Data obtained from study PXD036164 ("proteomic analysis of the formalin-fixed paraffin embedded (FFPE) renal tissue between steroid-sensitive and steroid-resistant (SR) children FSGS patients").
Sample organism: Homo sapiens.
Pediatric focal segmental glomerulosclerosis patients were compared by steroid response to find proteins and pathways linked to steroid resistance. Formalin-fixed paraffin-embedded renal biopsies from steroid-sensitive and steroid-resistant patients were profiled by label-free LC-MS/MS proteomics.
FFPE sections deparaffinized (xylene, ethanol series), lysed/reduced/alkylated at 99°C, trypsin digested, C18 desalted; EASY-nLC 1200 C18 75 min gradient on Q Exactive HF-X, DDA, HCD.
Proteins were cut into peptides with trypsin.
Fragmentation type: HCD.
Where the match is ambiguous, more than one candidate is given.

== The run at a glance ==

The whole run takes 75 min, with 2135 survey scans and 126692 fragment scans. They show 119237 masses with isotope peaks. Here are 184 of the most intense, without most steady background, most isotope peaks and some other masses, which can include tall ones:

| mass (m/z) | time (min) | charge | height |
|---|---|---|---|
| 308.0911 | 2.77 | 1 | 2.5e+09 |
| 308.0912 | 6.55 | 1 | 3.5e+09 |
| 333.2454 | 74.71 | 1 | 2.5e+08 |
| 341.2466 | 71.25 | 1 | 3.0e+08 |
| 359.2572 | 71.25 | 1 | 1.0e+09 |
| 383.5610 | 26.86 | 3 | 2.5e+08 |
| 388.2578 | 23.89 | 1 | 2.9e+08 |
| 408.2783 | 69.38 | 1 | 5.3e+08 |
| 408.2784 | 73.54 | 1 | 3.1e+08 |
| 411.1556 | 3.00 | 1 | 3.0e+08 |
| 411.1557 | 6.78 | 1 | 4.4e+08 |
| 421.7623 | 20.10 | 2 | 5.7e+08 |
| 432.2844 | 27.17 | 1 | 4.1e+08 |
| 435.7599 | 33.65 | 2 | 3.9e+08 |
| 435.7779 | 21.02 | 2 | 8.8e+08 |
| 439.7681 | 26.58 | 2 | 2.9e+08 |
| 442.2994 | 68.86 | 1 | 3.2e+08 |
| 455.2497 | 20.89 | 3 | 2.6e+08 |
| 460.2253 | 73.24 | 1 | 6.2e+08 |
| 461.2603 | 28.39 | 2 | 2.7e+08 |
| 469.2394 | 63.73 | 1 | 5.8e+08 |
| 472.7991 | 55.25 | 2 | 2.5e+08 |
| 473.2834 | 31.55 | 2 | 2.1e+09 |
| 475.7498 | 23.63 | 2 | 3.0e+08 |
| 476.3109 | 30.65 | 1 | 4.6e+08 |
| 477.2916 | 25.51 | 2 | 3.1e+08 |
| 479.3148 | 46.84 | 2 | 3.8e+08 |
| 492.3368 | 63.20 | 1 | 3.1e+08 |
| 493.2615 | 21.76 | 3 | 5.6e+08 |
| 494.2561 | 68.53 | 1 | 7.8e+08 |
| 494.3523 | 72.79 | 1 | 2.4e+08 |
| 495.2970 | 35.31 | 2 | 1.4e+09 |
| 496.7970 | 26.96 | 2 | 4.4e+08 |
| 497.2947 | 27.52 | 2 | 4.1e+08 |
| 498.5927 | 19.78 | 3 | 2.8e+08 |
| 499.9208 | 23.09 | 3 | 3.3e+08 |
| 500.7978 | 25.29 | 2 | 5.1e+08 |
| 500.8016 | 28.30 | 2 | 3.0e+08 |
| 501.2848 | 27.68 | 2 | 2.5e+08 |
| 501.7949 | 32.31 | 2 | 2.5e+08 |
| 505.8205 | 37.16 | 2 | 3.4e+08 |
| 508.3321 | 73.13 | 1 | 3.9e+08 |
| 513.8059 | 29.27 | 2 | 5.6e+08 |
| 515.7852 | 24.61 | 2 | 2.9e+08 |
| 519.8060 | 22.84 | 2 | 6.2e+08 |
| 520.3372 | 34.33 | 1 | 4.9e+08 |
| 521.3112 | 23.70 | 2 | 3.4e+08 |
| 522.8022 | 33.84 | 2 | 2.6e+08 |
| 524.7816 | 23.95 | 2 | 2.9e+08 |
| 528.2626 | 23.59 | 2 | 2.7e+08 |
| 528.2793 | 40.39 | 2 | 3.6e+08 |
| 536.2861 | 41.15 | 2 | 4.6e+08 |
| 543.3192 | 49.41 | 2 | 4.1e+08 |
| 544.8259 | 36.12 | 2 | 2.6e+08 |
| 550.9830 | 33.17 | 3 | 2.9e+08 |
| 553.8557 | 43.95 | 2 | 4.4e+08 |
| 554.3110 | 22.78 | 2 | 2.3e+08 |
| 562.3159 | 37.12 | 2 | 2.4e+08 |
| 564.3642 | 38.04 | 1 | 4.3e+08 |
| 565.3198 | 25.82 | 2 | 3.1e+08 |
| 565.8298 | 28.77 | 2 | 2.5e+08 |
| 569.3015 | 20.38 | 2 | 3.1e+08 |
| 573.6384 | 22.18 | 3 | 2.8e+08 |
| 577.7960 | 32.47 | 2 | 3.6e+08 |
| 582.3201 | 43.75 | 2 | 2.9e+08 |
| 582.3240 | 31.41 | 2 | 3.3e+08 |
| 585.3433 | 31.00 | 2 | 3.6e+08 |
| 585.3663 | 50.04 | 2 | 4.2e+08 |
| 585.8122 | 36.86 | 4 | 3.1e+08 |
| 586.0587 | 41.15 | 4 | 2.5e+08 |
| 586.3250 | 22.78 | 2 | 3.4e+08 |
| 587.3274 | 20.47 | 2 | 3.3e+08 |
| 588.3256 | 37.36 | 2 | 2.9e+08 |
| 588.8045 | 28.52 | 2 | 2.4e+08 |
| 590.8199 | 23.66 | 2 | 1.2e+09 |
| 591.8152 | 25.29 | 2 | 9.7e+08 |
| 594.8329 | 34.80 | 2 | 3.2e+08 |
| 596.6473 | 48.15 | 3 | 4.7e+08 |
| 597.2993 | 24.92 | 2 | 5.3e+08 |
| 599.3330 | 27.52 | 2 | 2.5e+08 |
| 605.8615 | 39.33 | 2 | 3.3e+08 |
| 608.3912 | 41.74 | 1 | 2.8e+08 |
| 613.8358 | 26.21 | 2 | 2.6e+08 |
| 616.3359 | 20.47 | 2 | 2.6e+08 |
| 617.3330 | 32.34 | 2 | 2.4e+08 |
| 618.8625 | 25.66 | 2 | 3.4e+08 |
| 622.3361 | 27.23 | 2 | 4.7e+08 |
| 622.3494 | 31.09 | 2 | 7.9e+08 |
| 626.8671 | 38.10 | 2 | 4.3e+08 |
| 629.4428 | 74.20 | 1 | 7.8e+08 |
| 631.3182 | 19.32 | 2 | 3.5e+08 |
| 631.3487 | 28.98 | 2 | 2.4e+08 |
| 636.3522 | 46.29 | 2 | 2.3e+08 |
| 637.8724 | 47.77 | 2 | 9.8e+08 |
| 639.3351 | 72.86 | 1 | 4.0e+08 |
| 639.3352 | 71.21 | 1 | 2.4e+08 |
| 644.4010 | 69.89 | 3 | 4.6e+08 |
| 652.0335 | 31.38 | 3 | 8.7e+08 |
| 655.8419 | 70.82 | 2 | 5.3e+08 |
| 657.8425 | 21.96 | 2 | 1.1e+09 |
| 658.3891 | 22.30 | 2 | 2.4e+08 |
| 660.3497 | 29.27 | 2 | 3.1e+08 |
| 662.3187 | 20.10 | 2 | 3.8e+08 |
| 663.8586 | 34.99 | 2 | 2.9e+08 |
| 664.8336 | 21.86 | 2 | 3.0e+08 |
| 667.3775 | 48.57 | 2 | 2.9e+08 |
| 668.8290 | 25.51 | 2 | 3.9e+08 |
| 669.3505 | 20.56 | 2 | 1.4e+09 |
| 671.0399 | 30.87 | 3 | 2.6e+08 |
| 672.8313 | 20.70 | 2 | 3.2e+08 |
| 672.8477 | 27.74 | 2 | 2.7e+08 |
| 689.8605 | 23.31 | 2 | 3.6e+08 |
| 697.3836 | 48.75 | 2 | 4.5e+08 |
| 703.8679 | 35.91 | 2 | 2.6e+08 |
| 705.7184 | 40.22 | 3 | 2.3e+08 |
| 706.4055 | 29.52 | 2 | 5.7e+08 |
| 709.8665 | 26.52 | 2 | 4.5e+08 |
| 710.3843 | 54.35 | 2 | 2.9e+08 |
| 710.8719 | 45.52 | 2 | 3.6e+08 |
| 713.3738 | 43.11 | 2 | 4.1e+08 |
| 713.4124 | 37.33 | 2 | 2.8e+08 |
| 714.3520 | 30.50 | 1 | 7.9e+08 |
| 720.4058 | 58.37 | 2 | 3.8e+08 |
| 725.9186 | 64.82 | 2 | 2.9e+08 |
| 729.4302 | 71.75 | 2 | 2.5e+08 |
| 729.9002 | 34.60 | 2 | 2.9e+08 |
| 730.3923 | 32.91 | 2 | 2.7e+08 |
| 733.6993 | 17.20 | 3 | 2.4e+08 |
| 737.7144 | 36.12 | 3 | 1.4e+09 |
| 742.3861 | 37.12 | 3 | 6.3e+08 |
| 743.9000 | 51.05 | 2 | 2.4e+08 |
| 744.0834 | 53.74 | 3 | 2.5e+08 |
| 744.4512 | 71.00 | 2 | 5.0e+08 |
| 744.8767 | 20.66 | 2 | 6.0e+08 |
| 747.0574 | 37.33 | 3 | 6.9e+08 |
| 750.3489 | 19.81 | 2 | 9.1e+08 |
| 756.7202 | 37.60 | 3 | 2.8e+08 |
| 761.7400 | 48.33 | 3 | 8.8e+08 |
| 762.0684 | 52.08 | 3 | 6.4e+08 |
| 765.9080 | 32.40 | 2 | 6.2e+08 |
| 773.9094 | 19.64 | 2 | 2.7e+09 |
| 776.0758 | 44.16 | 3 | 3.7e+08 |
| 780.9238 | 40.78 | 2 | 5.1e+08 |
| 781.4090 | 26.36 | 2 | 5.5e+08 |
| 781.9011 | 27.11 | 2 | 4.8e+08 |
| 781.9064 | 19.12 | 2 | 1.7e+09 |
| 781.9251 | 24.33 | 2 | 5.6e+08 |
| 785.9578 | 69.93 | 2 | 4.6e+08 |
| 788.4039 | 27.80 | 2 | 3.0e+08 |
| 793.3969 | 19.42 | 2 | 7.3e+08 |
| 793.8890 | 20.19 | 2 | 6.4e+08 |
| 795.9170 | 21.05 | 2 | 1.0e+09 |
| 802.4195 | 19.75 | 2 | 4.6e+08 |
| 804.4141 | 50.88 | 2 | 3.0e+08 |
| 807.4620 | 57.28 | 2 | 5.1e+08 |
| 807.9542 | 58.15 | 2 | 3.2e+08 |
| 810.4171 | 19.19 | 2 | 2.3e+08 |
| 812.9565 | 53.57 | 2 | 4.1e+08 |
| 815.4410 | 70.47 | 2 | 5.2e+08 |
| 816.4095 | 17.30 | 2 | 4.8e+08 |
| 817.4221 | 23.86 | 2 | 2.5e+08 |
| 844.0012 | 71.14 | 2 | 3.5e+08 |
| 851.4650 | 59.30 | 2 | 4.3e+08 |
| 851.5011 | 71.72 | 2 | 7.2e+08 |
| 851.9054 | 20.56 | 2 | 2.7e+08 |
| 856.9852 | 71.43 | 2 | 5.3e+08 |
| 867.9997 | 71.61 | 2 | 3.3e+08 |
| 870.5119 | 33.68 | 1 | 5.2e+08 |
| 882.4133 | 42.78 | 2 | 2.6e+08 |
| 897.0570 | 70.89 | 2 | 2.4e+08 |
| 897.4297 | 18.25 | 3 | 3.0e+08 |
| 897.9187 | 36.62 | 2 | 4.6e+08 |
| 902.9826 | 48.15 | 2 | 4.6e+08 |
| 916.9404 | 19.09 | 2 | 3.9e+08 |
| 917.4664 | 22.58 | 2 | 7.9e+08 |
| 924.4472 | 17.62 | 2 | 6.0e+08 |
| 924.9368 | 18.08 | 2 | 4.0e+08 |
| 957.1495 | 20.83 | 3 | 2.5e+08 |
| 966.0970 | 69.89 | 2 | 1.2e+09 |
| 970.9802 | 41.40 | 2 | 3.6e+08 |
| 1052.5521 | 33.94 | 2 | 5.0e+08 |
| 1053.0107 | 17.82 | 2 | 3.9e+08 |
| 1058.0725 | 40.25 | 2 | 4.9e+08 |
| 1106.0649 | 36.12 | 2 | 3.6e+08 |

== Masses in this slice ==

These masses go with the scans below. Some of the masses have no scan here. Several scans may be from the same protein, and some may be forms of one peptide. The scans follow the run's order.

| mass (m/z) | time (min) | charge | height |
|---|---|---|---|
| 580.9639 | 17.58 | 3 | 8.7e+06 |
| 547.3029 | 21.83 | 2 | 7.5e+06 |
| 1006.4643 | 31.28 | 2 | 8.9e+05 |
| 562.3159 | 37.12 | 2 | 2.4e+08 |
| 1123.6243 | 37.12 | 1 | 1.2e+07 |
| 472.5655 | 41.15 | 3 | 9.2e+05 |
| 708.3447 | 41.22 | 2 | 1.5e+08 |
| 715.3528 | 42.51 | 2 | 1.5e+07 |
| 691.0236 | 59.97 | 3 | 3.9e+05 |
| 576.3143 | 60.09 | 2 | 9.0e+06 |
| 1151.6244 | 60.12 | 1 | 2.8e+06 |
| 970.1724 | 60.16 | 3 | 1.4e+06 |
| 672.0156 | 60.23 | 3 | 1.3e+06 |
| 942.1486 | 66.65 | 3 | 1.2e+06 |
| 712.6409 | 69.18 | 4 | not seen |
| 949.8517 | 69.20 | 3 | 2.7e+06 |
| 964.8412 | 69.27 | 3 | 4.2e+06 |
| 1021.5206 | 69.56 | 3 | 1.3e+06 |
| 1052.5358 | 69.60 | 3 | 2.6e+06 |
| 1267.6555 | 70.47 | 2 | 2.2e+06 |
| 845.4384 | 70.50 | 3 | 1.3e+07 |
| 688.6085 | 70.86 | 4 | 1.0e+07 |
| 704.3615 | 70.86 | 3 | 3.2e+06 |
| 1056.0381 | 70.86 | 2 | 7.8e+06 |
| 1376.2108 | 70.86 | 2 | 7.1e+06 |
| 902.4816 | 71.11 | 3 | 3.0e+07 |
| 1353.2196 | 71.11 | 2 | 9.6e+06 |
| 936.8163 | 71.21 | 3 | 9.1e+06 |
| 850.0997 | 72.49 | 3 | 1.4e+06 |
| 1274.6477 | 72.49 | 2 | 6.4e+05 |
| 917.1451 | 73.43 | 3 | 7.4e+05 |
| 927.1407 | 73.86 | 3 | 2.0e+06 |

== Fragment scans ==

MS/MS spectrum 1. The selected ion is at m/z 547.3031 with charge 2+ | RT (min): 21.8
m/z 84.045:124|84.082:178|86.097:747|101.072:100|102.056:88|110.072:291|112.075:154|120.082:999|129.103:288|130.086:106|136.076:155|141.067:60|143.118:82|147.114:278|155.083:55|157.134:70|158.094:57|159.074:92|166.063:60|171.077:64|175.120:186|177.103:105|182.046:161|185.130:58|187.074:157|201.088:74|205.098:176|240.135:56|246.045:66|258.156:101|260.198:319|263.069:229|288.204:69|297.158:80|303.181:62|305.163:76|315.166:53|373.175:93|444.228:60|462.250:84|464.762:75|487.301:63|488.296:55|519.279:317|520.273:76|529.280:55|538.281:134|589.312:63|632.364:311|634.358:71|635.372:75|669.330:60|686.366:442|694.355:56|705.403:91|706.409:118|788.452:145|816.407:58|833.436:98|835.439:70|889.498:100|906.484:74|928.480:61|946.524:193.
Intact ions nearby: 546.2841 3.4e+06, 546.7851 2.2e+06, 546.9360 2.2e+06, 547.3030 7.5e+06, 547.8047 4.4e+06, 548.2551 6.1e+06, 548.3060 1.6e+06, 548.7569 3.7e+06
Fragment assignments: 147.11: y(1) +K, 260.20: y(2) +I, 519.28: y(5) +GSD, 632.36: y(6) +L, 788.45: y(7) +K[Formyl], 889.50: y(8) +T, 946.52: y(9) +G, 205.10: b(2) +FG, 129.10: y(1)-H2O, 130.09: y(1)-NH3, 464.76: y(9)-H2O++, 444.23: b(4)-H2O, 177.10: a(2), 297.16: int(GTK[Formyl]-H2O), 315.17: int(GTK[Formyl]), 373.18: int(LGSD), 84.08: immonium K-NH3, 86.10: immonium L/I, 120.08: immonium F
Best match: FGTK[Formyl]LGSDIK (0.90)

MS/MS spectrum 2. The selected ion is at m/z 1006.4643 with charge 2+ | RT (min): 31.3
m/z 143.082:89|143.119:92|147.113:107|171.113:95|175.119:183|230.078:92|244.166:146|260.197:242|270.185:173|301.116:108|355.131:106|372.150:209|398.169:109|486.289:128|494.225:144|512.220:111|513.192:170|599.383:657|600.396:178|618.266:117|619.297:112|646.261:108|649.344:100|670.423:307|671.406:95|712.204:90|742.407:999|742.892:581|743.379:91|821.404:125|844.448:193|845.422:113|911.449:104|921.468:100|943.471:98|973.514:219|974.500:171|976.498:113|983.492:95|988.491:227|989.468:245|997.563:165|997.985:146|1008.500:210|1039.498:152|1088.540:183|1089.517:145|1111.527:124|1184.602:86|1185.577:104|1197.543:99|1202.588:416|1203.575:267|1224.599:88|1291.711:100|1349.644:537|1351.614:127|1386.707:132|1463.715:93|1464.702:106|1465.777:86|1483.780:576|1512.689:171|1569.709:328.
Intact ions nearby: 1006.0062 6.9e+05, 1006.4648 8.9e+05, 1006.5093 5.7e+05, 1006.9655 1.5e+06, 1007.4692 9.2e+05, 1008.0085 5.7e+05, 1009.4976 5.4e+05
Fragment assignments: 147.11: y(1) +K, 844.45: y(7), 973.51: y(8) +E, 1088.54: y(9) +D, 1202.59: y(10) +N, 1349.64: y(11) +F, 1512.69: y(12) +Y, 1569.71: y(13) +G, 143.08: b(2) +AA, 372.15: b(4) +ND, 355.13: b(4)-NH3, 301.12: int(AND)
Best match: AANDAGYFNDEM[Carbamidomethyl]APIEVK (0.35); else AANDAGYFNDEMAPIE[Carbamidomethyl]VK (0.30); else anything else (0.35)
The site of the modification is ambiguous.

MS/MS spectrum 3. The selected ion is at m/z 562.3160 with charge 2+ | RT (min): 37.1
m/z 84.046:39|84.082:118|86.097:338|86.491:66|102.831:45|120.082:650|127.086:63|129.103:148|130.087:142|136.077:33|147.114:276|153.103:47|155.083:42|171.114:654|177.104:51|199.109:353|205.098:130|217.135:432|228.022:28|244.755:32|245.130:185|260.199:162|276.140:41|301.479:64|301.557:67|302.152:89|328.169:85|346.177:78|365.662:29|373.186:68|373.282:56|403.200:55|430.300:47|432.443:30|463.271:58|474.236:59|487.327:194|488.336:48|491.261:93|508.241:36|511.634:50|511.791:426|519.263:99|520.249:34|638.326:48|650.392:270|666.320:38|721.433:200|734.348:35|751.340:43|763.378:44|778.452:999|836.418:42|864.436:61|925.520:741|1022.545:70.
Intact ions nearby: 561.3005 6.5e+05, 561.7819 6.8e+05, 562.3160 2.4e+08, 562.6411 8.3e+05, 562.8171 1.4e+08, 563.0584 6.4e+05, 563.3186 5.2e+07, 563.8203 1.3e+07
Fragment assignments: 147.11: y(1) +K, 260.20: y(2) +L, 373.28: y(3) +L, 430.30: y(4) +G, 487.33: y(5) +G, 650.39: y(6) +Y, 721.43: y(7) +A, 778.45: y(8) +G, 925.52: y(9) +F, 511.79: y(10)++ +P, 199.11: b(2) +TP, 346.18: b(3) +F, 403.20: b(4) +G, 474.24: b(5) +A, 751.34: b(8) +YGG, 864.44: b(9) +L, 129.10: y(1)-H2O, 130.09: y(1)-NH3, 328.17: b(3)-H2O, 171.11: a(2), 177.10: int(FG-CO), 205.10: int(FG), 217.14: int(PF-CO), 245.13: int(PF), 302.15: int(PFG), 84.08: immonium K-NH3, 86.10: immonium L/I, 120.08: immonium F, 136.08: immonium Y
Best match: TPFGAYGGLLK (0.99)

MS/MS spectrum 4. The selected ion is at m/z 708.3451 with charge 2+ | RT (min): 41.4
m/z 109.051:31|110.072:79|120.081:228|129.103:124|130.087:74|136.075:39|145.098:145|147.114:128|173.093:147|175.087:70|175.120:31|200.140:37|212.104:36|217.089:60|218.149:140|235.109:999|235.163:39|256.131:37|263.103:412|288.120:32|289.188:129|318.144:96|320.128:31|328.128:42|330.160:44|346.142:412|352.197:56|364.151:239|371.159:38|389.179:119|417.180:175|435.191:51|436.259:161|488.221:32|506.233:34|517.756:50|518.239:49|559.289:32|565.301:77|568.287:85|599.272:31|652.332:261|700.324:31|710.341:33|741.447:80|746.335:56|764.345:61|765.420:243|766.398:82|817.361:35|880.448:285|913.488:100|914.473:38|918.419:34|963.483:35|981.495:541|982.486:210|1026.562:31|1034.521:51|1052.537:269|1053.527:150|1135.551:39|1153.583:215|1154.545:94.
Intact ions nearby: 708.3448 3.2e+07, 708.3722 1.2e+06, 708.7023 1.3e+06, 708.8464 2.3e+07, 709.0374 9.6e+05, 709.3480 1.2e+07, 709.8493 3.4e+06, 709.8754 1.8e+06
Fragment assignments: 147.11: y(1) +K, 218.15: y(2) +A, 289.19: y(3) +A, 436.26: y(4) +F, 565.30: y(5) +E, 652.33: y(6) +S, 765.42: y(7) +L, 880.45: y(8) +D, 981.50: y(9) +T, 1052.54: y(10) +A, 1153.58: y(11) +T, 263.10: b(2) +DF, 364.15: b(3) +T, 435.19: b(4) +A, 764.35: b(7) +TDL, 129.10: y(1)-H2O, 130.09: y(1)-NH3, 200.14: y(2)-H2O, 963.48: y(9)-H2O, 1034.52: y(10)-H2O, 517.76: y(10)-H2O++, 568.29: y(11)-H2O++, 346.14: b(3)-H2O, 417.18: b(4)-H2O, 746.34: b(7)-H2O, 235.11: a(2), 145.10: int(TA-CO), 173.09: int(TA), 288.12: int(ATD), 120.08: immonium F
Best match: DFTATDLSEFAAK (0.99)

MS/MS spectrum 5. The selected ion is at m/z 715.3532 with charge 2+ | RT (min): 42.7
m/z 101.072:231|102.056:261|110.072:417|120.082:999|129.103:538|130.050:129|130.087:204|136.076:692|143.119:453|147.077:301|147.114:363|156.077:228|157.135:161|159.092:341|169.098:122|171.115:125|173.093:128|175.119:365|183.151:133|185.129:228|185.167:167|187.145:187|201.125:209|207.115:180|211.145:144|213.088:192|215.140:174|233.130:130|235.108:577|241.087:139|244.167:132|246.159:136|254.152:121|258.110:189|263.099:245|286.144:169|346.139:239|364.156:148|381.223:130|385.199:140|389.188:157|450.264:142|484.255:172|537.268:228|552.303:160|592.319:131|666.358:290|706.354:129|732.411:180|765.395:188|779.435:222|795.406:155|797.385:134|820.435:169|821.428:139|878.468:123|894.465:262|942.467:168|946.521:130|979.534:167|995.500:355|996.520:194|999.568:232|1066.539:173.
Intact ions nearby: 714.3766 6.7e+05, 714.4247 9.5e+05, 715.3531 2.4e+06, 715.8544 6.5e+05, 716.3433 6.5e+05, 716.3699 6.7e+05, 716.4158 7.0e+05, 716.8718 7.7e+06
Compared with scan 4, the neutral mass is about 14.02 Da heavier. The peaks in common include that scan's b(2), b(3) and y(1). Moved by the same mass: scan 4's y(6) to 666.36, y(7) to 779.44, y(8) to 894.47, y(9) to 995.50, y(10) to 1066.54.
Fragment assignments: 147.11: y(1) +K, 666.36: y(6), 779.44: y(7) +L, 894.47: y(8) +D, 995.50: y(9) +T, 1066.54: y(10) +A, 263.10: b(2) +DF, 364.16: b(3) +T, 129.10: y(1)-H2O, 130.09: y(1)-NH3, 201.13: y(2)-NH3, 381.22: y(7)-H2O++, 346.14: b(3)-H2O, 235.11: a(2), 706.35: p-H2O++, 120.08: immonium F
Best match: DFTATDLSE[Methyl]FAAK (0.80); else anything else (0.20)

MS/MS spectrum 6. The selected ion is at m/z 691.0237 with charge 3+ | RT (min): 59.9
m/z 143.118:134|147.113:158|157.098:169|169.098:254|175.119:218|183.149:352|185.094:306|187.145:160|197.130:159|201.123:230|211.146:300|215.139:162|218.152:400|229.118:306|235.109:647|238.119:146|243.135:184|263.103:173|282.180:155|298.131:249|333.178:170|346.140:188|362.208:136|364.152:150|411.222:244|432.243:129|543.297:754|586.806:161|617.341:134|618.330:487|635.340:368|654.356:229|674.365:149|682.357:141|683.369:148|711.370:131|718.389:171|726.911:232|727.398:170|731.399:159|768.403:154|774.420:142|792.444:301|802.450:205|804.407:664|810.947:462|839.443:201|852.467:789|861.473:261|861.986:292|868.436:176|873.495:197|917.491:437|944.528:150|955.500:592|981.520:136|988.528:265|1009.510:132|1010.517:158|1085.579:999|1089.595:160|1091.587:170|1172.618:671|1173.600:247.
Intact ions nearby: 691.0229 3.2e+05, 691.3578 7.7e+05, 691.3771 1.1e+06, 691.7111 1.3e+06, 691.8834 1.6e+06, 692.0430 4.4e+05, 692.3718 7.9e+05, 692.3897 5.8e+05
Fragment assignments: 147.11: y(1) +K, 362.21: y(4) +SAG, 654.36: y(13)++, 768.40: y(15)++ +DL, 263.10: b(2) +DF, 364.15: b(3) +T, 346.14: b(3)-H2O, 235.11: a(2)
Best match: DFTATDLSEFAAK[Carbamidomethyl]AALSAGK (0.20); else DFTATDLSE[Carbamidomethyl]FAAKAALSAGK (0.15); else anything else (0.65)
The site of the modification is ambiguous.

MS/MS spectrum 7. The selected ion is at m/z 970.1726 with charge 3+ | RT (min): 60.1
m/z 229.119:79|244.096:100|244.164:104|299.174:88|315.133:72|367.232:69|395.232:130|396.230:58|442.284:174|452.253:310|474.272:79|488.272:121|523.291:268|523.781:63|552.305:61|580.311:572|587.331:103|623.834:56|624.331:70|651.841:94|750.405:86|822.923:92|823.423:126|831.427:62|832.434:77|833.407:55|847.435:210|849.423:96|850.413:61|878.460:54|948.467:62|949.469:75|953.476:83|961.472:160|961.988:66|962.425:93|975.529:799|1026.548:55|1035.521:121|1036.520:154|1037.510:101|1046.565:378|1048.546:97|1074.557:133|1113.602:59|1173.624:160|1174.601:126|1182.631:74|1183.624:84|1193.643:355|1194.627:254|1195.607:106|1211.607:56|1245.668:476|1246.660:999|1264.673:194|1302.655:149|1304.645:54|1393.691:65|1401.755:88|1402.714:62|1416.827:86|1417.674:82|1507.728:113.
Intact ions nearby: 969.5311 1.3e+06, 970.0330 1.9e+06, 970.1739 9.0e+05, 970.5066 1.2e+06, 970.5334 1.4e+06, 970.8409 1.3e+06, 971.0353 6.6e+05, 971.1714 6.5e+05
Fragment assignments: none made
Best match: none found

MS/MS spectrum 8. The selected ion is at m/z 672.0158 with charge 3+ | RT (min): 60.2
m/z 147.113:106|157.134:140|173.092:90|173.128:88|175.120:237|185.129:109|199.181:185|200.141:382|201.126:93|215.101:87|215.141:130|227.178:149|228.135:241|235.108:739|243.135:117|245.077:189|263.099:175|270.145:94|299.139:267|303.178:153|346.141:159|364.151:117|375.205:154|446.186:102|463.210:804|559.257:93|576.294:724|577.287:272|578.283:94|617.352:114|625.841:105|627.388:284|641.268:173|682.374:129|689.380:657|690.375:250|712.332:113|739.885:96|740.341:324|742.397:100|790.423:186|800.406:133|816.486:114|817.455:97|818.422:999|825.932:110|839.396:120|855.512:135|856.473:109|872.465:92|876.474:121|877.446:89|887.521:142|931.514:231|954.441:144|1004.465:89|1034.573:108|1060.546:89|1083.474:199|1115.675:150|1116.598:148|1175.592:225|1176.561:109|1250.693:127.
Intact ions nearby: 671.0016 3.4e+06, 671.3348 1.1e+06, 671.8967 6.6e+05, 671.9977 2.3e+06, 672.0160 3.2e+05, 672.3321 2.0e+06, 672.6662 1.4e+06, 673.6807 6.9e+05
Relative to scan 4, the neutral mass is about 598.35 Da heavier. Shared peaks include scan 4's b(2), b(3) and y(1). Moved by the same mass: scan 4's y(2) to 816.49 (y(9) here), y(3) to 887.52 (y(10) here), y(6) to 1250.69 (y(13) here).
Fragment assignments: 147.11: y(1) +K, 617.35: y(7), 816.49: y(9) +AK, 887.52: y(10) +A, 1034.57: y(11) +F, 1250.69: y(13) +SE, 625.84: y(13)++, 682.37: y(14)++ +L, 739.89: y(15)++ +D, 790.42: y(16)++ +T, 825.93: y(17)++ +A, 876.47: y(18)++ +T, 263.10: b(2) +DF, 364.15: b(3) +T, 173.09: y(4)-NH3++, 346.14: b(3)-H2O, 235.11: a(2)
Best match: DFTATDLSEFAAKAALSAGK (0.99)

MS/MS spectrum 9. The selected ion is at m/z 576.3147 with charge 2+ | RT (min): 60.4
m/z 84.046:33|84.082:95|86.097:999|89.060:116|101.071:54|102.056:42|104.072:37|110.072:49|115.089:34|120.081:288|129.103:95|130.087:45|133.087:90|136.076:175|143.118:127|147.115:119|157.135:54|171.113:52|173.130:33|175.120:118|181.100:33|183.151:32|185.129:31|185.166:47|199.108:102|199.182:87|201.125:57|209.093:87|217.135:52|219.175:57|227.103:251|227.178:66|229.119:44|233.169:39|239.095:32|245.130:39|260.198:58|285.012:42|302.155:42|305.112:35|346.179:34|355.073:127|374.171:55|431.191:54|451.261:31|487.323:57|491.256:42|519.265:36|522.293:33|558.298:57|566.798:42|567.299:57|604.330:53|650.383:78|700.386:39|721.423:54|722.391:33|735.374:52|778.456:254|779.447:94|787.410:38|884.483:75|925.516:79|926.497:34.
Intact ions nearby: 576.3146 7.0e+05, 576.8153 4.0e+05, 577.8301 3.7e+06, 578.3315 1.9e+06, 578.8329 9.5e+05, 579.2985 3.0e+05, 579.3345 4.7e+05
Against scan 3, the neutral mass is about 28.00 Da heavier. Recurring here: scan 3's y(1), y(2), y(5), y(6), y(7), y(8) and y(9). Shifted by that mass: that scan's b(2) to 227.10, b(3) to 374.17, b(4) to 431.19.
Fragment assignments: 147.12: y(1) +K, 260.20: y(2) +L, 487.32: y(5) +GGL, 650.38: y(6) +Y, 721.42: y(7) +A, 778.46: y(8) +G, 925.52: y(9) +F, 227.10: b(2) +[Formyl]-TP, 374.17: b(3) +F, 431.19: b(4) +G, 129.10: y(1)-H2O, 130.09: y(1)-NH3, 209.09: b(2)-H2O, 102.06: a(1), 199.11: a(2), 346.18: a(3), 567.30: p-H2O++, 143.12: int(GL-CO), 171.11: int(GL), 217.14: int(PF-CO), 245.13: int(PF), 84.08: immonium K-NH3, 86.10: immonium L/I, 120.08: immonium F, 136.08: immonium Y
Best match: [Formyl]-TPFGAYGGLLK (0.85); else anything else (0.15)

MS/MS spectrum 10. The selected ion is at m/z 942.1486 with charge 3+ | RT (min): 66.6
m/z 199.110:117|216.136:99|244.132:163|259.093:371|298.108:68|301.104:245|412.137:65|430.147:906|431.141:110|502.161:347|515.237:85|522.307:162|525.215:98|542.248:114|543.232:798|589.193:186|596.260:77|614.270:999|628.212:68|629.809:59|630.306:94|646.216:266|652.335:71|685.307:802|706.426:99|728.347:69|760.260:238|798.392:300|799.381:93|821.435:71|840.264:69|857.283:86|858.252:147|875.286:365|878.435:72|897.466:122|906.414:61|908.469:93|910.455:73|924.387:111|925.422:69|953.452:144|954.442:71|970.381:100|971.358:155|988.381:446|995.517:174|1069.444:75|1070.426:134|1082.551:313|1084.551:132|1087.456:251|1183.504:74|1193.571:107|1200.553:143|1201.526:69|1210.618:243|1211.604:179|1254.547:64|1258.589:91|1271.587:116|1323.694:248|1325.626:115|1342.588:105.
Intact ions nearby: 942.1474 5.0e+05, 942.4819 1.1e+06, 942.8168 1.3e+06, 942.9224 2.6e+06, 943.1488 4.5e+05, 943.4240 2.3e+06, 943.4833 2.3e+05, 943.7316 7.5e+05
Fragment assignments: 522.31: y(4), 706.43: y(6) +AI, 908.47: y(8) +SD, 995.52: y(9) +S, 1082.55: y(10) +S, 1210.62: y(11) +Q, 1323.69: y(12) +L, 244.13: b(2) +[Carbamidomethyl]-VS, 1084.55: b(10), 1193.57: y(11)-NH3, 652.34: b(6)-H2O, 953.45: b(9)-H2O, 216.14: a(2)
Best match: [Carbamidomethyl]-VSPETVDSVIM[Oxidation]GNVLQSSSDAIYLAR (0.35); else anything else (0.65)

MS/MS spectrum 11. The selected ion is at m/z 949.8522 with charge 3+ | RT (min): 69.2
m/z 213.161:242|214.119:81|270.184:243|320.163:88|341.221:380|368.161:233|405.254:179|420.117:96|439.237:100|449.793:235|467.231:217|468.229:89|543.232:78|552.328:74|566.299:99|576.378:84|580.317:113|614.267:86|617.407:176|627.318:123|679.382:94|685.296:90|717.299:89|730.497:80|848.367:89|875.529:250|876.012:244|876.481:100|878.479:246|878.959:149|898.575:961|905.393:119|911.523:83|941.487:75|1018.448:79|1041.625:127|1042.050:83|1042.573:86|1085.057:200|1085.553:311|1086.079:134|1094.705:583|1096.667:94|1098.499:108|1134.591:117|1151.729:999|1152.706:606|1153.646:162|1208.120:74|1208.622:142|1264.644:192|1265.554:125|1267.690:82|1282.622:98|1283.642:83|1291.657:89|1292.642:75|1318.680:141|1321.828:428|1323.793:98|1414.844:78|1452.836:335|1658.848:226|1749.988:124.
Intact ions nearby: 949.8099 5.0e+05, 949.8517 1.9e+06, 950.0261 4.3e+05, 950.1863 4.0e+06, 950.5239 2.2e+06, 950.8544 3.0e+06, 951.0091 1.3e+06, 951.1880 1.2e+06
Fragment assignments: 617.41: y(6), 730.50: y(7) +I, 898.58: y(9) +PA, 449.79: y(9)++, 1094.71: y(11) +PV, 1151.73: y(12) +G, 1321.83: y(14) +GI, 1452.84: y(15) +M, 875.53: y(18)++ +PSI, 1085.06: y(22)++, 1134.59: y(23)++ +V, 1208.12: y(24)++ +F, 213.16: b(2) +IV, 270.18: b(3) +G, 580.32: b(5) +YF, 679.38: b(6) +V, 1098.50: b(10), 320.16: int(VGY), 368.16: int(GYF), 420.12: int(SGC[Carbamidomethyl]D), 467.23: int(VGYF), 1085.55: y(22)++ M+1, 1208.62: y(24)++ M+1
Best match: IVGYFVSGC[Carbamidomethyl]DPSIMGIGPVPAISGALK[Methyl]K (0.35); else anything else (0.65)

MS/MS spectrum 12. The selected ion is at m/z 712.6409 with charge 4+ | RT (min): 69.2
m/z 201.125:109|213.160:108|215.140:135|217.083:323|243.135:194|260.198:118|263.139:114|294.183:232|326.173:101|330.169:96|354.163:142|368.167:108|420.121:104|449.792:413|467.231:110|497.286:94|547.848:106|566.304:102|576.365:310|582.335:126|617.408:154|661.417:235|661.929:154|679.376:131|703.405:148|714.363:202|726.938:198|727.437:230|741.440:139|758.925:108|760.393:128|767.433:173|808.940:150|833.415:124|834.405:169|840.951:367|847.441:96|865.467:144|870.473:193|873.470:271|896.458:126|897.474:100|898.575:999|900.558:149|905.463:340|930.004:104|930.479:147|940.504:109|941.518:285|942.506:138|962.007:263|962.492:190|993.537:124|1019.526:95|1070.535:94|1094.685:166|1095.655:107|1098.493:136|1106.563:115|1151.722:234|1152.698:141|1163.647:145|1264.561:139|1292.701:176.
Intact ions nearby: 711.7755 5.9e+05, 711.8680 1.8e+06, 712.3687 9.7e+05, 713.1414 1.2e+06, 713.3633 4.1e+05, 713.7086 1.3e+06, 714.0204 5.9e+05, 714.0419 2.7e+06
Fragment assignments: 617.41: y(6), 898.58: y(9) +PAI, 449.79: y(9)++, 1094.69: y(11) +PV, 547.85: y(11)++, 1151.72: y(12) +G, 576.37: y(12)++, 661.42: y(14)++ +GI, 726.94: y(15)++ +M, 213.16: b(2) +IV, 679.38: b(6), 1098.49: b(10), 1264.56: b(12)-H2O, 294.18: int(PVP), 420.12: int(SGC[Carbamidomethyl]D), 467.23: int(VGYF), 727.44: y(15)++ M+1
Best match: IVGYFVSGC[Carbamidomethyl]DPSIMGIGPVPAISGALK[Methyl]K (0.35); else anything else (0.65)

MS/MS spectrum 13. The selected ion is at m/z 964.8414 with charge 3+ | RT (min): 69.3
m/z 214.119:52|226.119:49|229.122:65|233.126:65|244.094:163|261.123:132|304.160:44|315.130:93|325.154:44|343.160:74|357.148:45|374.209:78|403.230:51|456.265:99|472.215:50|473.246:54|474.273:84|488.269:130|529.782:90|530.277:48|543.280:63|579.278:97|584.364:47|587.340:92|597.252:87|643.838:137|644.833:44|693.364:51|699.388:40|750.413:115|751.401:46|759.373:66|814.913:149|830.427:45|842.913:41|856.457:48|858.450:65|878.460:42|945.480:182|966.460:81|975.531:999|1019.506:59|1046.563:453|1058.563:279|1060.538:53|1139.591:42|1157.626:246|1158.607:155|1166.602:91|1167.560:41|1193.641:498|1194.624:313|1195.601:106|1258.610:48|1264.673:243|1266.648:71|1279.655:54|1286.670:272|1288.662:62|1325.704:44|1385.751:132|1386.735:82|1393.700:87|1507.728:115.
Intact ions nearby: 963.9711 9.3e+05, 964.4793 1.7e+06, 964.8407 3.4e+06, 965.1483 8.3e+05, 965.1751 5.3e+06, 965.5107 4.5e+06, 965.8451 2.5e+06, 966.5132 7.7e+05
Fragment assignments: 304.16: y(2) +ER, 403.23: y(3) +V, 474.27: y(4) +A, 587.34: y(5) +L, 750.41: y(6) +Y, 878.46: y(7) +Q, 975.53: y(8) +P, 488.27: y(8)++, 1046.56: y(9) +A, 1193.64: y(10) +F, 1264.67: y(11) +A, 1393.70: y(12) +E, 1507.73: y(13) +N, 945.48: b(9), 473.25: b(9)++, 1058.56: b(10) +L, 529.78: b(10)++, 1157.63: b(11) +V, 1286.67: b(12) +E, 643.84: b(12)++, 1385.75: b(13) +V, 693.36: b(13)++, 814.91: b(15)++ +NE, 456.27: y(4)-H2O, 229.12: y(4)-NH3++, 1139.59: b(11)-H2O, 214.12: int(VN), 226.12: int(PQ), 244.09: int(NE), 315.13: int(NEA), 325.15: int(EVN-H2O), 343.16: int(EVN)
Best match: AGLSLK[Methyl]DMDLVEVNEAFAPQYLAVER (0.50); else AGLSLKD[Methyl]MDLVEVNEAFAPQYLAVER (0.15); else AGLSLKDMD[Methyl]LVEVNEAFAPQYLAVER (0.15); else anything else (0.20)
The site of the modification is ambiguous.

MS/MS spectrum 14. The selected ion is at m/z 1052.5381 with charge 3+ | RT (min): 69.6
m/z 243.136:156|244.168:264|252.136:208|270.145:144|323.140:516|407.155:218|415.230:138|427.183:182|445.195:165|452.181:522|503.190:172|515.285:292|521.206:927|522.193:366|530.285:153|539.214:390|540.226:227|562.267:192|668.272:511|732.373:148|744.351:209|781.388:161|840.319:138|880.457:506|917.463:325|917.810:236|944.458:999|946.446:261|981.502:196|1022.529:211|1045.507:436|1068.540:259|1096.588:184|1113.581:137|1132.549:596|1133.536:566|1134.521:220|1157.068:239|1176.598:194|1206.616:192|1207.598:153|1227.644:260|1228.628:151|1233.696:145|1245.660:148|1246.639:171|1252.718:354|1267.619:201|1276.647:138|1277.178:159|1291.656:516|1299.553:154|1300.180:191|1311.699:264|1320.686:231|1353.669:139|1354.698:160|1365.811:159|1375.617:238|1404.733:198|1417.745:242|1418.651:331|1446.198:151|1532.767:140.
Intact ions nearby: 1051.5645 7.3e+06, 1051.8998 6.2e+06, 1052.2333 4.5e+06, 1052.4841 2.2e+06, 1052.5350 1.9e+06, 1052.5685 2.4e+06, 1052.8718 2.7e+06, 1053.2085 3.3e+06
Fragment assignments: 1291.66: y(12), 1404.73: y(13) +L, 1532.77: y(14) +Q, 1113.58: y(20)++, 1157.07: y(21)++ +S, 1206.62: y(22)++ +V, 243.14: b(2) +LE, 445.20: b(4) +DS, 744.35: b(6) +LW, 981.50: b(17)++, 1176.60: y(11)-H2O, 1227.64: y(12)-CH4SO, 427.18: b(4)-H2O
Best match: LEDSLWVSLTDQHVQLPMAM[Oxidation]TAENLAVK (0.65); else LEDSLWVSLTDQHVQLPM[Oxidation]AMTAENLAVK (0.25)
The site of the modification is ambiguous.

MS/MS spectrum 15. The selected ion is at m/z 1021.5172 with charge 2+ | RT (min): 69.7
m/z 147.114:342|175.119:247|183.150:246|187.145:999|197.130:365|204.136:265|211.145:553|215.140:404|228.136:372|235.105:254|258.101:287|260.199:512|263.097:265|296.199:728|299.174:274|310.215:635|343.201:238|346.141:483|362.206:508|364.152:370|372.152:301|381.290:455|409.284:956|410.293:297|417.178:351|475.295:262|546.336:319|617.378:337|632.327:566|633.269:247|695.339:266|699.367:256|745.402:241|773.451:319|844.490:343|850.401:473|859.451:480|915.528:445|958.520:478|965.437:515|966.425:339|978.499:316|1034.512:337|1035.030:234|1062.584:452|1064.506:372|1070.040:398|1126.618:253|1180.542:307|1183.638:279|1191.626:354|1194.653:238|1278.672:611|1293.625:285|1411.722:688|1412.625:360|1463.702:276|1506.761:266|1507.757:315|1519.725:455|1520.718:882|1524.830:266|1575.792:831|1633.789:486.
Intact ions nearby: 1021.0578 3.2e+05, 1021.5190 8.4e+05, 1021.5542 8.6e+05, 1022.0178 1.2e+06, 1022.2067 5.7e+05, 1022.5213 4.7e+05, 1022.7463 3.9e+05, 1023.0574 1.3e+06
Compared with scan 8, this peptide measures about 27.99 Da heavier. Recurring here: that scan's b(3) and y(1). Shifted by that mass: scan 8's y(9) to 844.49, y(10) to 915.53, y(11) to 1062.58, y(13) to 1278.67.
Fragment assignments: 147.11: y(1) +K, 204.14: y(2) +G, 362.21: y(4) +SA, 475.30: y(5) +L, 773.45: y(8) +K[Formyl]AA, 844.49: y(9) +A, 915.53: y(10) +A, 1062.58: y(11) +F, 1191.63: y(12) +E, 1278.67: y(13) +S, 1506.76: y(15) +DL, 364.15: b(3) +DFT, 346.14: b(3)-H2O, 417.18: b(4)-H2O, 235.11: a(2), 299.17: int(AAK[Formyl]), 343.20: int(AALS), 1507.76: y(15) M+1
Best match: DFTATDLSEFAAK[Formyl]AALSAGK (0.90)

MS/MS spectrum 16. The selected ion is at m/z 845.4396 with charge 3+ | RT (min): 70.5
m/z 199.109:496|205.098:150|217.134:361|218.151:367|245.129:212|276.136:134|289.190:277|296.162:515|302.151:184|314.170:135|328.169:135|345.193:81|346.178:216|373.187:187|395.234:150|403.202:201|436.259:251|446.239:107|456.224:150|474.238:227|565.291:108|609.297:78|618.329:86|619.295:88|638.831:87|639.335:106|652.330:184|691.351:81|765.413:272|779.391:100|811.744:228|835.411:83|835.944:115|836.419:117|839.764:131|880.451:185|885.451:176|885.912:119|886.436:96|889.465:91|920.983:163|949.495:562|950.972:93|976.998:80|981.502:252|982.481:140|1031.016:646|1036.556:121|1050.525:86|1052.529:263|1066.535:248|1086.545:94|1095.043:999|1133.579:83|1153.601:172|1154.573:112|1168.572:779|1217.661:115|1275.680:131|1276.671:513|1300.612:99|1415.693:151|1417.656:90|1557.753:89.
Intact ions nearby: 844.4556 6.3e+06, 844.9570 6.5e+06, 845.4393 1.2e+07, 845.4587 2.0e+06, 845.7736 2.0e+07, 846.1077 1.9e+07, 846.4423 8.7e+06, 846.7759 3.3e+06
Relative to scan 4, the neutral mass is about 1118.62 Da heavier. Shared peaks include that scan's y(3), y(4), y(5), y(6), y(7), y(8), y(9) and y(10).
Fragment assignments: 218.15: y(2) +AK, 289.19: y(3) +A, 436.26: y(4) +F, 565.29: y(5) +E, 652.33: y(6) +S, 765.41: y(7) +L, 880.45: y(8) +D, 981.50: y(9) +T, 1052.53: y(10) +A, 1415.69: y(13) +DFT, 1557.75: y(14) +K[Methyl], 779.39: y(14)++, 835.94: y(15)++ +L, 920.98: y(17)++ +GL, 949.50: y(18)++ +G, 1031.02: y(19)++ +Y, 1066.54: y(20)++ +A, 1095.04: y(21)++ +G, 1168.57: y(22)++ +F, 199.11: b(2) +TP, 346.18: b(3) +F, 403.20: b(4) +G, 474.24: b(5) +A, 691.35: b(13)++, 885.45: b(17)++, 1086.55: y(21)-NH3++, 328.17: b(3)-H2O, 456.22: b(5)-H2O, 619.30: b(6)-H2O, 977.00: b(19)-NH3++, 446.24: a(5), 839.76: p-NH3+++, 205.10: int(FG), 217.13: int(PF-CO), 245.13: int(PF), 276.14: int(FGA), 302.15: int(PFG), 373.19: int(PFGA)
Best match: TPFGAYGGLLK[Methyl]DFTATDLSEFAAK (0.85); else anything else (0.15)

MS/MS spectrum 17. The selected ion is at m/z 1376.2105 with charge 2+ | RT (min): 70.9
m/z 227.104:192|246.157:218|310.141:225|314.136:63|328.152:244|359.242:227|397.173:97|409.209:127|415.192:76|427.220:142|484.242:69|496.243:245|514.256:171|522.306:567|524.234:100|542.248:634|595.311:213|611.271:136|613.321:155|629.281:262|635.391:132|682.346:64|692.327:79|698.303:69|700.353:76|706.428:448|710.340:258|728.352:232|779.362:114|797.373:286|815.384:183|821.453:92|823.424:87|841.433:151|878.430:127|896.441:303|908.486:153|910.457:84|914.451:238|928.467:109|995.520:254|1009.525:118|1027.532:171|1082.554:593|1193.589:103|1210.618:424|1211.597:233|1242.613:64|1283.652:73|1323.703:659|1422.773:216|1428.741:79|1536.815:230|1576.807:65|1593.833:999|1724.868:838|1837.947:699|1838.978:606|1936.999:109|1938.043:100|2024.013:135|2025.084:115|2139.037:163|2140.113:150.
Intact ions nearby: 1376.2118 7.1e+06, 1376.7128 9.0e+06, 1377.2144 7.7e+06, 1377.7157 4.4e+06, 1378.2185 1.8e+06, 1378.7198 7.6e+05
Fragment assignments: 246.16: y(2) +AR, 359.24: y(3) +L, 522.31: y(4) +Y, 635.39: y(5) +I, 706.43: y(6) +A, 821.45: y(7) +D, 908.49: y(8) +S, 995.52: y(9) +S, 1082.55: y(10) +S, 1210.62: y(11) +Q, 1323.70: y(12) +L, 1422.77: y(13) +V, 1536.82: y(14) +N, 1593.83: y(15) +G, 1724.87: y(16) +M, 1837.95: y(17) +I, 1937.00: y(18) +V, 514.26: b(5), 613.32: b(6) +V, 728.35: b(7) +D, 815.38: b(8) +S, 914.45: b(9) +V, 1027.53: b(10) +I, 1193.59: y(11)-NH3, 1576.81: y(15)-NH3, 496.24: b(5)-H2O, 595.31: b(6)-H2O, 710.34: b(7)-H2O, 797.37: b(8)-H2O, 896.44: b(9)-H2O, 1009.53: b(10)-H2O, 700.35: a(7), 227.10: int(PE), 310.14: int(PET-H2O), 314.14: int(SPE), 328.15: int(PET), 427.22: int(PETV), 542.25: int(PETVD), 629.28: int(PETVDS)
Best match: VSPETVDSVIMGNVLQSSSDAIYLAR (0.99)

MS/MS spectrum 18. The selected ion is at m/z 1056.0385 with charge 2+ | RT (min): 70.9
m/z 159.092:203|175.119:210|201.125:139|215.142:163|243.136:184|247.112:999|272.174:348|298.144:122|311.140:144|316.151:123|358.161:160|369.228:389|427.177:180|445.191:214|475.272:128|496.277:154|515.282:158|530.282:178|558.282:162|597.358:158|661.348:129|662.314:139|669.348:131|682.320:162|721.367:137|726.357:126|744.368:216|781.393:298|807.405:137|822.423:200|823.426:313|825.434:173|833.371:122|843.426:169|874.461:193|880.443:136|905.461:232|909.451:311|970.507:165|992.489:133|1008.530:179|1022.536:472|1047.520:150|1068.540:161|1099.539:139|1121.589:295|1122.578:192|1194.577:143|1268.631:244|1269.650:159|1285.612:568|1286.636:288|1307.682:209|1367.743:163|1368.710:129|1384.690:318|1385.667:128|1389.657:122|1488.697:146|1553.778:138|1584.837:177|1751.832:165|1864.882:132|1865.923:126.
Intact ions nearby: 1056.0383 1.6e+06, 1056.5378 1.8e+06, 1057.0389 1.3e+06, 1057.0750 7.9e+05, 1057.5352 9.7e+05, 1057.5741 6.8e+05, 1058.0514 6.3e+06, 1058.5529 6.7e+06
Fragment assignments: 247.11: y(2) +PM, 1268.63: y(11), 1553.78: y(13) +WV, 243.14: b(2) +LE, 358.16: b(3) +D, 445.19: b(4) +S, 558.28: b(5) +L, 744.37: b(6) +W, 843.43: b(7) +V, 1751.83: b(15), 825.43: y(14)-NH3++, 427.18: b(4)-H2O, 726.36: b(6)-H2O, 215.14: a(2), 530.28: a(5), 1047.52: p-NH3++, 316.15: int(DSL), 159.09: immonium W
Best match: LEDSLWVSLTDQHVQLPM (0.85); else anything else (0.15)

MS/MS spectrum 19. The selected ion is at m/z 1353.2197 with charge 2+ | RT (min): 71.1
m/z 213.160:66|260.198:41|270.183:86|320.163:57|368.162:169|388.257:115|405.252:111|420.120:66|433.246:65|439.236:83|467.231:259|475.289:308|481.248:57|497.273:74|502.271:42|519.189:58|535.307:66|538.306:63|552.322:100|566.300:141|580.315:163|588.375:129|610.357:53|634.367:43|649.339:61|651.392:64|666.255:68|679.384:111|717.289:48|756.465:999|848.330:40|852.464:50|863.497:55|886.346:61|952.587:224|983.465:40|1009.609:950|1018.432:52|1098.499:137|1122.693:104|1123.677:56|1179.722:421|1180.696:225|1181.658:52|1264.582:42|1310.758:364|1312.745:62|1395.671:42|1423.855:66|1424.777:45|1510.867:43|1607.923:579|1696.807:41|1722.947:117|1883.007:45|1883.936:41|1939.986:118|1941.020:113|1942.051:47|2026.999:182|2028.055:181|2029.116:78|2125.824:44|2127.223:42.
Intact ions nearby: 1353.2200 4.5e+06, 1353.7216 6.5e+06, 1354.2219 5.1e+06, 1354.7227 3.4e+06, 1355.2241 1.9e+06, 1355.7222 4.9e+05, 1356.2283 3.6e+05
Fragment assignments: 260.20: y(2) +LK, 388.26: y(4) +GA, 475.29: y(5) +S, 588.38: y(6) +I, 756.47: y(8) +PA, 952.59: y(10) +PV, 1009.61: y(11) +G, 1122.69: y(12) +I, 1179.72: y(13) +G, 1310.76: y(14) +M, 1510.87: y(16) +SI, 1607.92: y(17) +P, 1722.95: y(18) +D, 213.16: b(2) +IV, 270.18: b(3) +G, 433.25: b(4) +Y, 580.32: b(5) +F, 679.38: b(6) +V, 983.47: b(9) +SGC[Carbamidomethyl], 1098.50: b(10) +D, 1395.67: b(13) +PSI, 1696.81: b(16) +MGI, 1264.58: b(12)-H2O, 405.25: a(4), 552.32: a(5), 651.39: a(6), 320.16: int(VGY), 368.16: int(GYF), 420.12: int(SGC[Carbamidomethyl]D), 467.23: int(VGYF), 497.27: int(PAISGA)
Best match: IVGYFVSGC[Carbamidomethyl]DPSIMGIGPVPAISGALK (0.99)

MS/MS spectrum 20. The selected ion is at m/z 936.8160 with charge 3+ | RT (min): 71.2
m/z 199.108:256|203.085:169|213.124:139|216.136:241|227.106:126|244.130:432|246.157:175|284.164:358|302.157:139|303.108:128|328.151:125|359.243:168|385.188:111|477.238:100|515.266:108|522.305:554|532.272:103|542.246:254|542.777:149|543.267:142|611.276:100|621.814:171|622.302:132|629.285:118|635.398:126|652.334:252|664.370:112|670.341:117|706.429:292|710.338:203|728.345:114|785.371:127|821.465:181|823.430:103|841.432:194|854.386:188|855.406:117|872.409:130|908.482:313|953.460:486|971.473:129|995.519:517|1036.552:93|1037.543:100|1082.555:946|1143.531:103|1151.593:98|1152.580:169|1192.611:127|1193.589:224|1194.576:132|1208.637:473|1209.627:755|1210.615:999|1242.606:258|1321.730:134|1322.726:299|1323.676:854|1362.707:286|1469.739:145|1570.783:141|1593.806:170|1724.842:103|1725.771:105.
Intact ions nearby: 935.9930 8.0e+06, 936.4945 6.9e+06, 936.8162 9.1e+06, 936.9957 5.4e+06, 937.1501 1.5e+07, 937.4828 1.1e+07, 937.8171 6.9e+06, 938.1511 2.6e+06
Relative to scan 17, this peptide measures about 57.02 Da heavier. Recurring here: scan 17's y(7), y(8), y(9), y(10), y(11), y(12), y(15) and y(16). Shifted by that mass: scan 17's b(6) to 670.34, b(7) to 785.37, b(8) to 872.41, b(9) to 971.47.
Fragment assignments: 246.16: y(2) +AR, 359.24: y(3) +L, 522.31: y(4) +Y, 635.40: y(5) +I, 706.43: y(6) +A, 821.47: y(7) +D, 908.48: y(8) +S, 995.52: y(9) +S, 1082.56: y(10) +S, 1210.62: y(11) +Q, 1323.68: y(12) +L, 1593.81: y(15) +GNV, 1724.84: y(16) +M, 244.13: b(2) +[Carbamidomethyl]-VS, 670.34: b(6), 785.37: b(7) +D, 872.41: b(8) +S, 971.47: b(9) +V, 1192.61: y(11)-H2O, 1193.59: y(11)-NH3, 652.33: b(6)-H2O, 854.39: b(8)-H2O, 953.46: b(9)-H2O, 216.14: a(2), 199.11: int(PE-CO), 227.11: int(PE), 302.16: int(IMG), 328.15: int(PET), 542.25: int(PETVD)
Best match: [Carbamidomethyl]-VSPETVDSVIMGNVLQSSSDAIYLAR (0.65); else anything else (0.35)

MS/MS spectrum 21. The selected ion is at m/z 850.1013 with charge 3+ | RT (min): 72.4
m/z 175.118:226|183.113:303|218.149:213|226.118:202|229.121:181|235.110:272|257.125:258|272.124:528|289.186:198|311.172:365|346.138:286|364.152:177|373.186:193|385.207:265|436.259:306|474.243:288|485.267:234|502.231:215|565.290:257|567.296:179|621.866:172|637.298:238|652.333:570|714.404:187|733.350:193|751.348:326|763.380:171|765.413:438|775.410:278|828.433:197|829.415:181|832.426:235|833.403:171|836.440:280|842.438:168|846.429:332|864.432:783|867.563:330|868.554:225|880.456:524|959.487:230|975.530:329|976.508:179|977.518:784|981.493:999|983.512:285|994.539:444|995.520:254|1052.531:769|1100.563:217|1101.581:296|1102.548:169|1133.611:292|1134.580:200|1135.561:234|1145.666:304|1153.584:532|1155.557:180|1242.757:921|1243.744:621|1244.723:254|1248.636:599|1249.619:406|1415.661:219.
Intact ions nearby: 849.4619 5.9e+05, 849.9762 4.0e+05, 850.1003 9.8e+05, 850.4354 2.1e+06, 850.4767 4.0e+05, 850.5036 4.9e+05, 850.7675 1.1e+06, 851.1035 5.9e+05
Relative to scan 16, the neutral mass is about 13.99 Da heavier. Shared peaks include scan 16's y(3), y(4), y(5), y(6), y(7), y(8), y(9) and y(10).
Fragment assignments: 218.15: y(2) +AK, 289.19: y(3) +A, 436.26: y(4) +F, 565.29: y(5) +E, 652.33: y(6) +S, 765.41: y(7) +L, 880.46: y(8) +D, 981.49: y(9) +T, 1052.53: y(10) +A, 1153.58: y(11) +T, 1415.66: y(13) +DF, 474.24: b(5), 637.30: b(6) +Y, 751.35: b(8) +GG, 864.43: b(9) +L, 977.52: b(10) +L, 1133.61: b(11) +K[Formyl], 567.30: b(11)++, 1248.64: b(12) +D, 1135.56: y(11)-H2O, 846.43: b(9)-H2O, 959.49: b(10)-H2O, 229.12: int(DL), 235.11: int(AY), 272.12: int(K[Formyl]D), 364.15: int(DFT), 373.19: int(PFGA), 385.21: int(LK[Formyl]D)
Best match: TPFGAYGGLLK[Formyl]DFTATDLSEFAAK (0.90)

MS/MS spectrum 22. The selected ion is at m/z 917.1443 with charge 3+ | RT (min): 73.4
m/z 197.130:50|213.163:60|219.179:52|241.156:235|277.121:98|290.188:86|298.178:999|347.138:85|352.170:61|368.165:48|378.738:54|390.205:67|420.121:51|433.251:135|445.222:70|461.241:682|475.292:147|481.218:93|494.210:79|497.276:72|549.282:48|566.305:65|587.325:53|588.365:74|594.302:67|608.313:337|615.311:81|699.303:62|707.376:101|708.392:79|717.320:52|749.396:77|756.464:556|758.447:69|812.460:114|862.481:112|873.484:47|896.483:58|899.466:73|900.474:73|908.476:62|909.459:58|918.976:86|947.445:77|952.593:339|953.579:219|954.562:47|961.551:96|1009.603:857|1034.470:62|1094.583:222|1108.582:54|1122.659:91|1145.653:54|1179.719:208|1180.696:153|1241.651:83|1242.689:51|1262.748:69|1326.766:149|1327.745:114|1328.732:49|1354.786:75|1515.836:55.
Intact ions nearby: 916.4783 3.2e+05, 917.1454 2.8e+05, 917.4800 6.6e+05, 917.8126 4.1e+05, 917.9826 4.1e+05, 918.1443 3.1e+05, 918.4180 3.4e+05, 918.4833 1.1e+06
Compared with scan 19, this peptide measures about 43.99 Da heavier. The peaks in common include scan 19's y(5), y(6), y(8), y(10), y(11) and y(13).
Fragment assignments: 475.29: y(5), 588.37: y(6) +I, 756.46: y(8) +PA, 378.74: y(8)++, 952.59: y(10) +PV, 1009.60: y(11) +G, 1179.72: y(13) +GI, 1326.77: y(14) +M[Oxidation], 812.46: y(17)++ +PSI, 241.16: b(2) +[Formyl]-IV, 298.18: b(3) +G, 461.24: b(4) +Y, 608.31: b(5) +F, 707.38: b(6) +V, 1262.75: y(14)-CH4SO, 213.16: a(2), 197.13: int(PV), 368.17: int(GYF), 420.12: int(SGC[Carbamidomethyl]D), 497.28: int(PAISGA)
Best match: [Formyl]-IVGYFVSGC[Carbamidomethyl]DPSIM[Oxidation]GIGPVPAISGALK (0.85); else anything else (0.15)

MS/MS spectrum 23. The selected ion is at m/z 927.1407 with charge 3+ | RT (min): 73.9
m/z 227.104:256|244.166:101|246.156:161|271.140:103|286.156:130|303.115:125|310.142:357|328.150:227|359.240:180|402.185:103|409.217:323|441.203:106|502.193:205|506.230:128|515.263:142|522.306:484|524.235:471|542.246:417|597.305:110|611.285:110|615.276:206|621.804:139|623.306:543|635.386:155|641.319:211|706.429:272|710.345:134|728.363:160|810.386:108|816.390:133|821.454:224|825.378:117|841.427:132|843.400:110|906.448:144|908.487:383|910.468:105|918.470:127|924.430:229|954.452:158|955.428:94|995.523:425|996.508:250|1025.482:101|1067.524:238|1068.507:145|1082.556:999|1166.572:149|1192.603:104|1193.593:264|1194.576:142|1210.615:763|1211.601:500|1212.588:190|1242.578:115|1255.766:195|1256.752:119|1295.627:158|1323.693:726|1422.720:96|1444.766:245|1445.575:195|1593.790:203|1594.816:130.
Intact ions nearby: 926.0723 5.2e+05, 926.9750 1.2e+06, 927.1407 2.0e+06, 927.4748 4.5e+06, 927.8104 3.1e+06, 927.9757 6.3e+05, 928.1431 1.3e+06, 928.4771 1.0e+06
Compared with scan 17, this peptide measures about 27.99 Da heavier. Recurring here: that scan's y(5), y(6), y(7), y(8), y(9), y(10), y(11) and y(12). Moved by the same mass: that scan's b(5) to 542.25, b(6) to 641.32.
Fragment assignments: 246.16: y(2) +AR, 359.24: y(3) +L, 522.31: y(4) +Y, 635.39: y(5) +I, 706.43: y(6) +A, 821.45: y(7) +D, 908.49: y(8) +S, 995.52: y(9) +S, 1082.56: y(10) +S, 1210.62: y(11) +Q, 1323.69: y(12) +L, 441.20: b(4), 542.25: b(5) +T, 641.32: b(6) +V, 1192.60: y(11)-H2O, 1193.59: y(11)-NH3, 597.31: y(11)-NH3++, 910.47: y(17)-H2O++, 524.24: b(5)-H2O, 623.31: b(6)-H2O, 825.38: b(8)-H2O, 924.43: b(9)-H2O, 227.10: int(PE), 271.14: int(GNV), 303.12: int(MGN), 310.14: int(PET-H2O), 328.15: int(PET), 402.19: int(MGNV)
Best match: [Formyl]-VSPETVDSVIMGNVLQSSSDAIYLAR (0.90)

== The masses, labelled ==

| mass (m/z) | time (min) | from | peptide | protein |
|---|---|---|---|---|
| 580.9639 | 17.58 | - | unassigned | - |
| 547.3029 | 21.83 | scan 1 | FGTK[Formyl]LGSDIK | ACAA2 |
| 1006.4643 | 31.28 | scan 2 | AANDAGYFNDEM[Carbamidomethyl]APIEVK (only a guess) | ACAA2, if the peptide is right |
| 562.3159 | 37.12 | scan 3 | TPFGAYGGLLK | ACAA2 |
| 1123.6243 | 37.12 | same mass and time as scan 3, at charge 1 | TPFGAYGGLLK | ACAA2 |
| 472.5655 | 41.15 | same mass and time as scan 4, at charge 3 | DFTATDLSEFAAK | ACAA2 |
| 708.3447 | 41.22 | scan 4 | DFTATDLSEFAAK | ACAA2 |
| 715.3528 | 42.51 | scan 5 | DFTATDLSE[Methyl]FAAK (uncertain) | ACAA2, if the peptide is right |
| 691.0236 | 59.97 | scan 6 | DFTATDLSEFAAK[Carbamidomethyl]AALSAGK (only a guess) | ACAA2, if the peptide is right |
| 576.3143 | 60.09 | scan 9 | [Formyl]-TPFGAYGGLLK | ACAA2 |
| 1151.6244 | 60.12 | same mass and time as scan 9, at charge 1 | [Formyl]-TPFGAYGGLLK | ACAA2 |
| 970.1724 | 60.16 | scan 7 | unassigned | - |
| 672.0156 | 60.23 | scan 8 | DFTATDLSEFAAKAALSAGK | ACAA2 |
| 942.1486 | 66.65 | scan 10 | [Carbamidomethyl]-VSPETVDSVIM[Oxidation]GNVLQSSSDAIYLAR (only a guess) | ACAA2, if the peptide is right |
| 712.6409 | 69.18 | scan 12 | IVGYFVSGC[Carbamidomethyl]DPSIMGIGPVPAISGALK[Methyl]K (only a guess) | ACAA2, if the peptide is right |
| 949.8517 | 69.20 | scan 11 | IVGYFVSGC[Carbamidomethyl]DPSIMGIGPVPAISGALK[Methyl]K (only a guess) | ACAA2, if the peptide is right |
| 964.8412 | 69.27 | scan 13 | AGLSLK[Methyl]DMDLVEVNEAFAPQYLAVER (site uncertain) | ACAA2 |
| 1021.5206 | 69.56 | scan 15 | DFTATDLSEFAAK[Formyl]AALSAGK | ACAA2 |
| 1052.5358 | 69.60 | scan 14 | LEDSLWVSLTDQHVQLPMAM[Oxidation]TAENLAVK (site uncertain) | ACAA2 |
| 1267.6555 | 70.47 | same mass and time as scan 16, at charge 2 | TPFGAYGGLLK[Methyl]DFTATDLSEFAAK | ACAA2 |
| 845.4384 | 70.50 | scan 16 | TPFGAYGGLLK[Methyl]DFTATDLSEFAAK | ACAA2 |
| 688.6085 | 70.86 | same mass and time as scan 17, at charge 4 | VSPETVDSVIMGNVLQSSSDAIYLAR | ACAA2 |
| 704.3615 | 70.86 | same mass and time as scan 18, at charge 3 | LEDSLWVSLTDQHVQLPM | ACAA2 |
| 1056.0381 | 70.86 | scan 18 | LEDSLWVSLTDQHVQLPM | ACAA2 |
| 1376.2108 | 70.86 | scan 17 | VSPETVDSVIMGNVLQSSSDAIYLAR | ACAA2 |
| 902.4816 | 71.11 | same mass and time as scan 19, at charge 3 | IVGYFVSGC[Carbamidomethyl]DPSIMGIGPVPAISGALK | ACAA2 |
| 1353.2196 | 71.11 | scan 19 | IVGYFVSGC[Carbamidomethyl]DPSIMGIGPVPAISGALK | ACAA2 |
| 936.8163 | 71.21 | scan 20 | [Carbamidomethyl]-VSPETVDSVIMGNVLQSSSDAIYLAR (uncertain) | ACAA2, if the peptide is right |
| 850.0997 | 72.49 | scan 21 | TPFGAYGGLLK[Formyl]DFTATDLSEFAAK | ACAA2 |
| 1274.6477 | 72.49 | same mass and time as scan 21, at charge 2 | TPFGAYGGLLK[Formyl]DFTATDLSEFAAK | ACAA2 |
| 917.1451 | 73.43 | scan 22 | [Formyl]-IVGYFVSGC[Carbamidomethyl]DPSIM[Oxidation]GIGPVPAISGALK | ACAA2 |
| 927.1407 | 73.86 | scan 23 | [Formyl]-VSPETVDSVIMGNVLQSSSDAIYLAR | ACAA2 |

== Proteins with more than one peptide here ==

- Scans 1, 3, 4, 8, 9, 13, 14, 15, 16, 17, 18, 19, 21, 22 and 23: 10 peptides of 3-ketoacyl-CoA thiolase, mitochondrial (ACAA2, P42765). These scans cover residues 15-71, 134-171, 279-305 and 307-332 of its 397 residues. Scans 2, 5, 6, 10, 11, 12 and 20 may belong here too.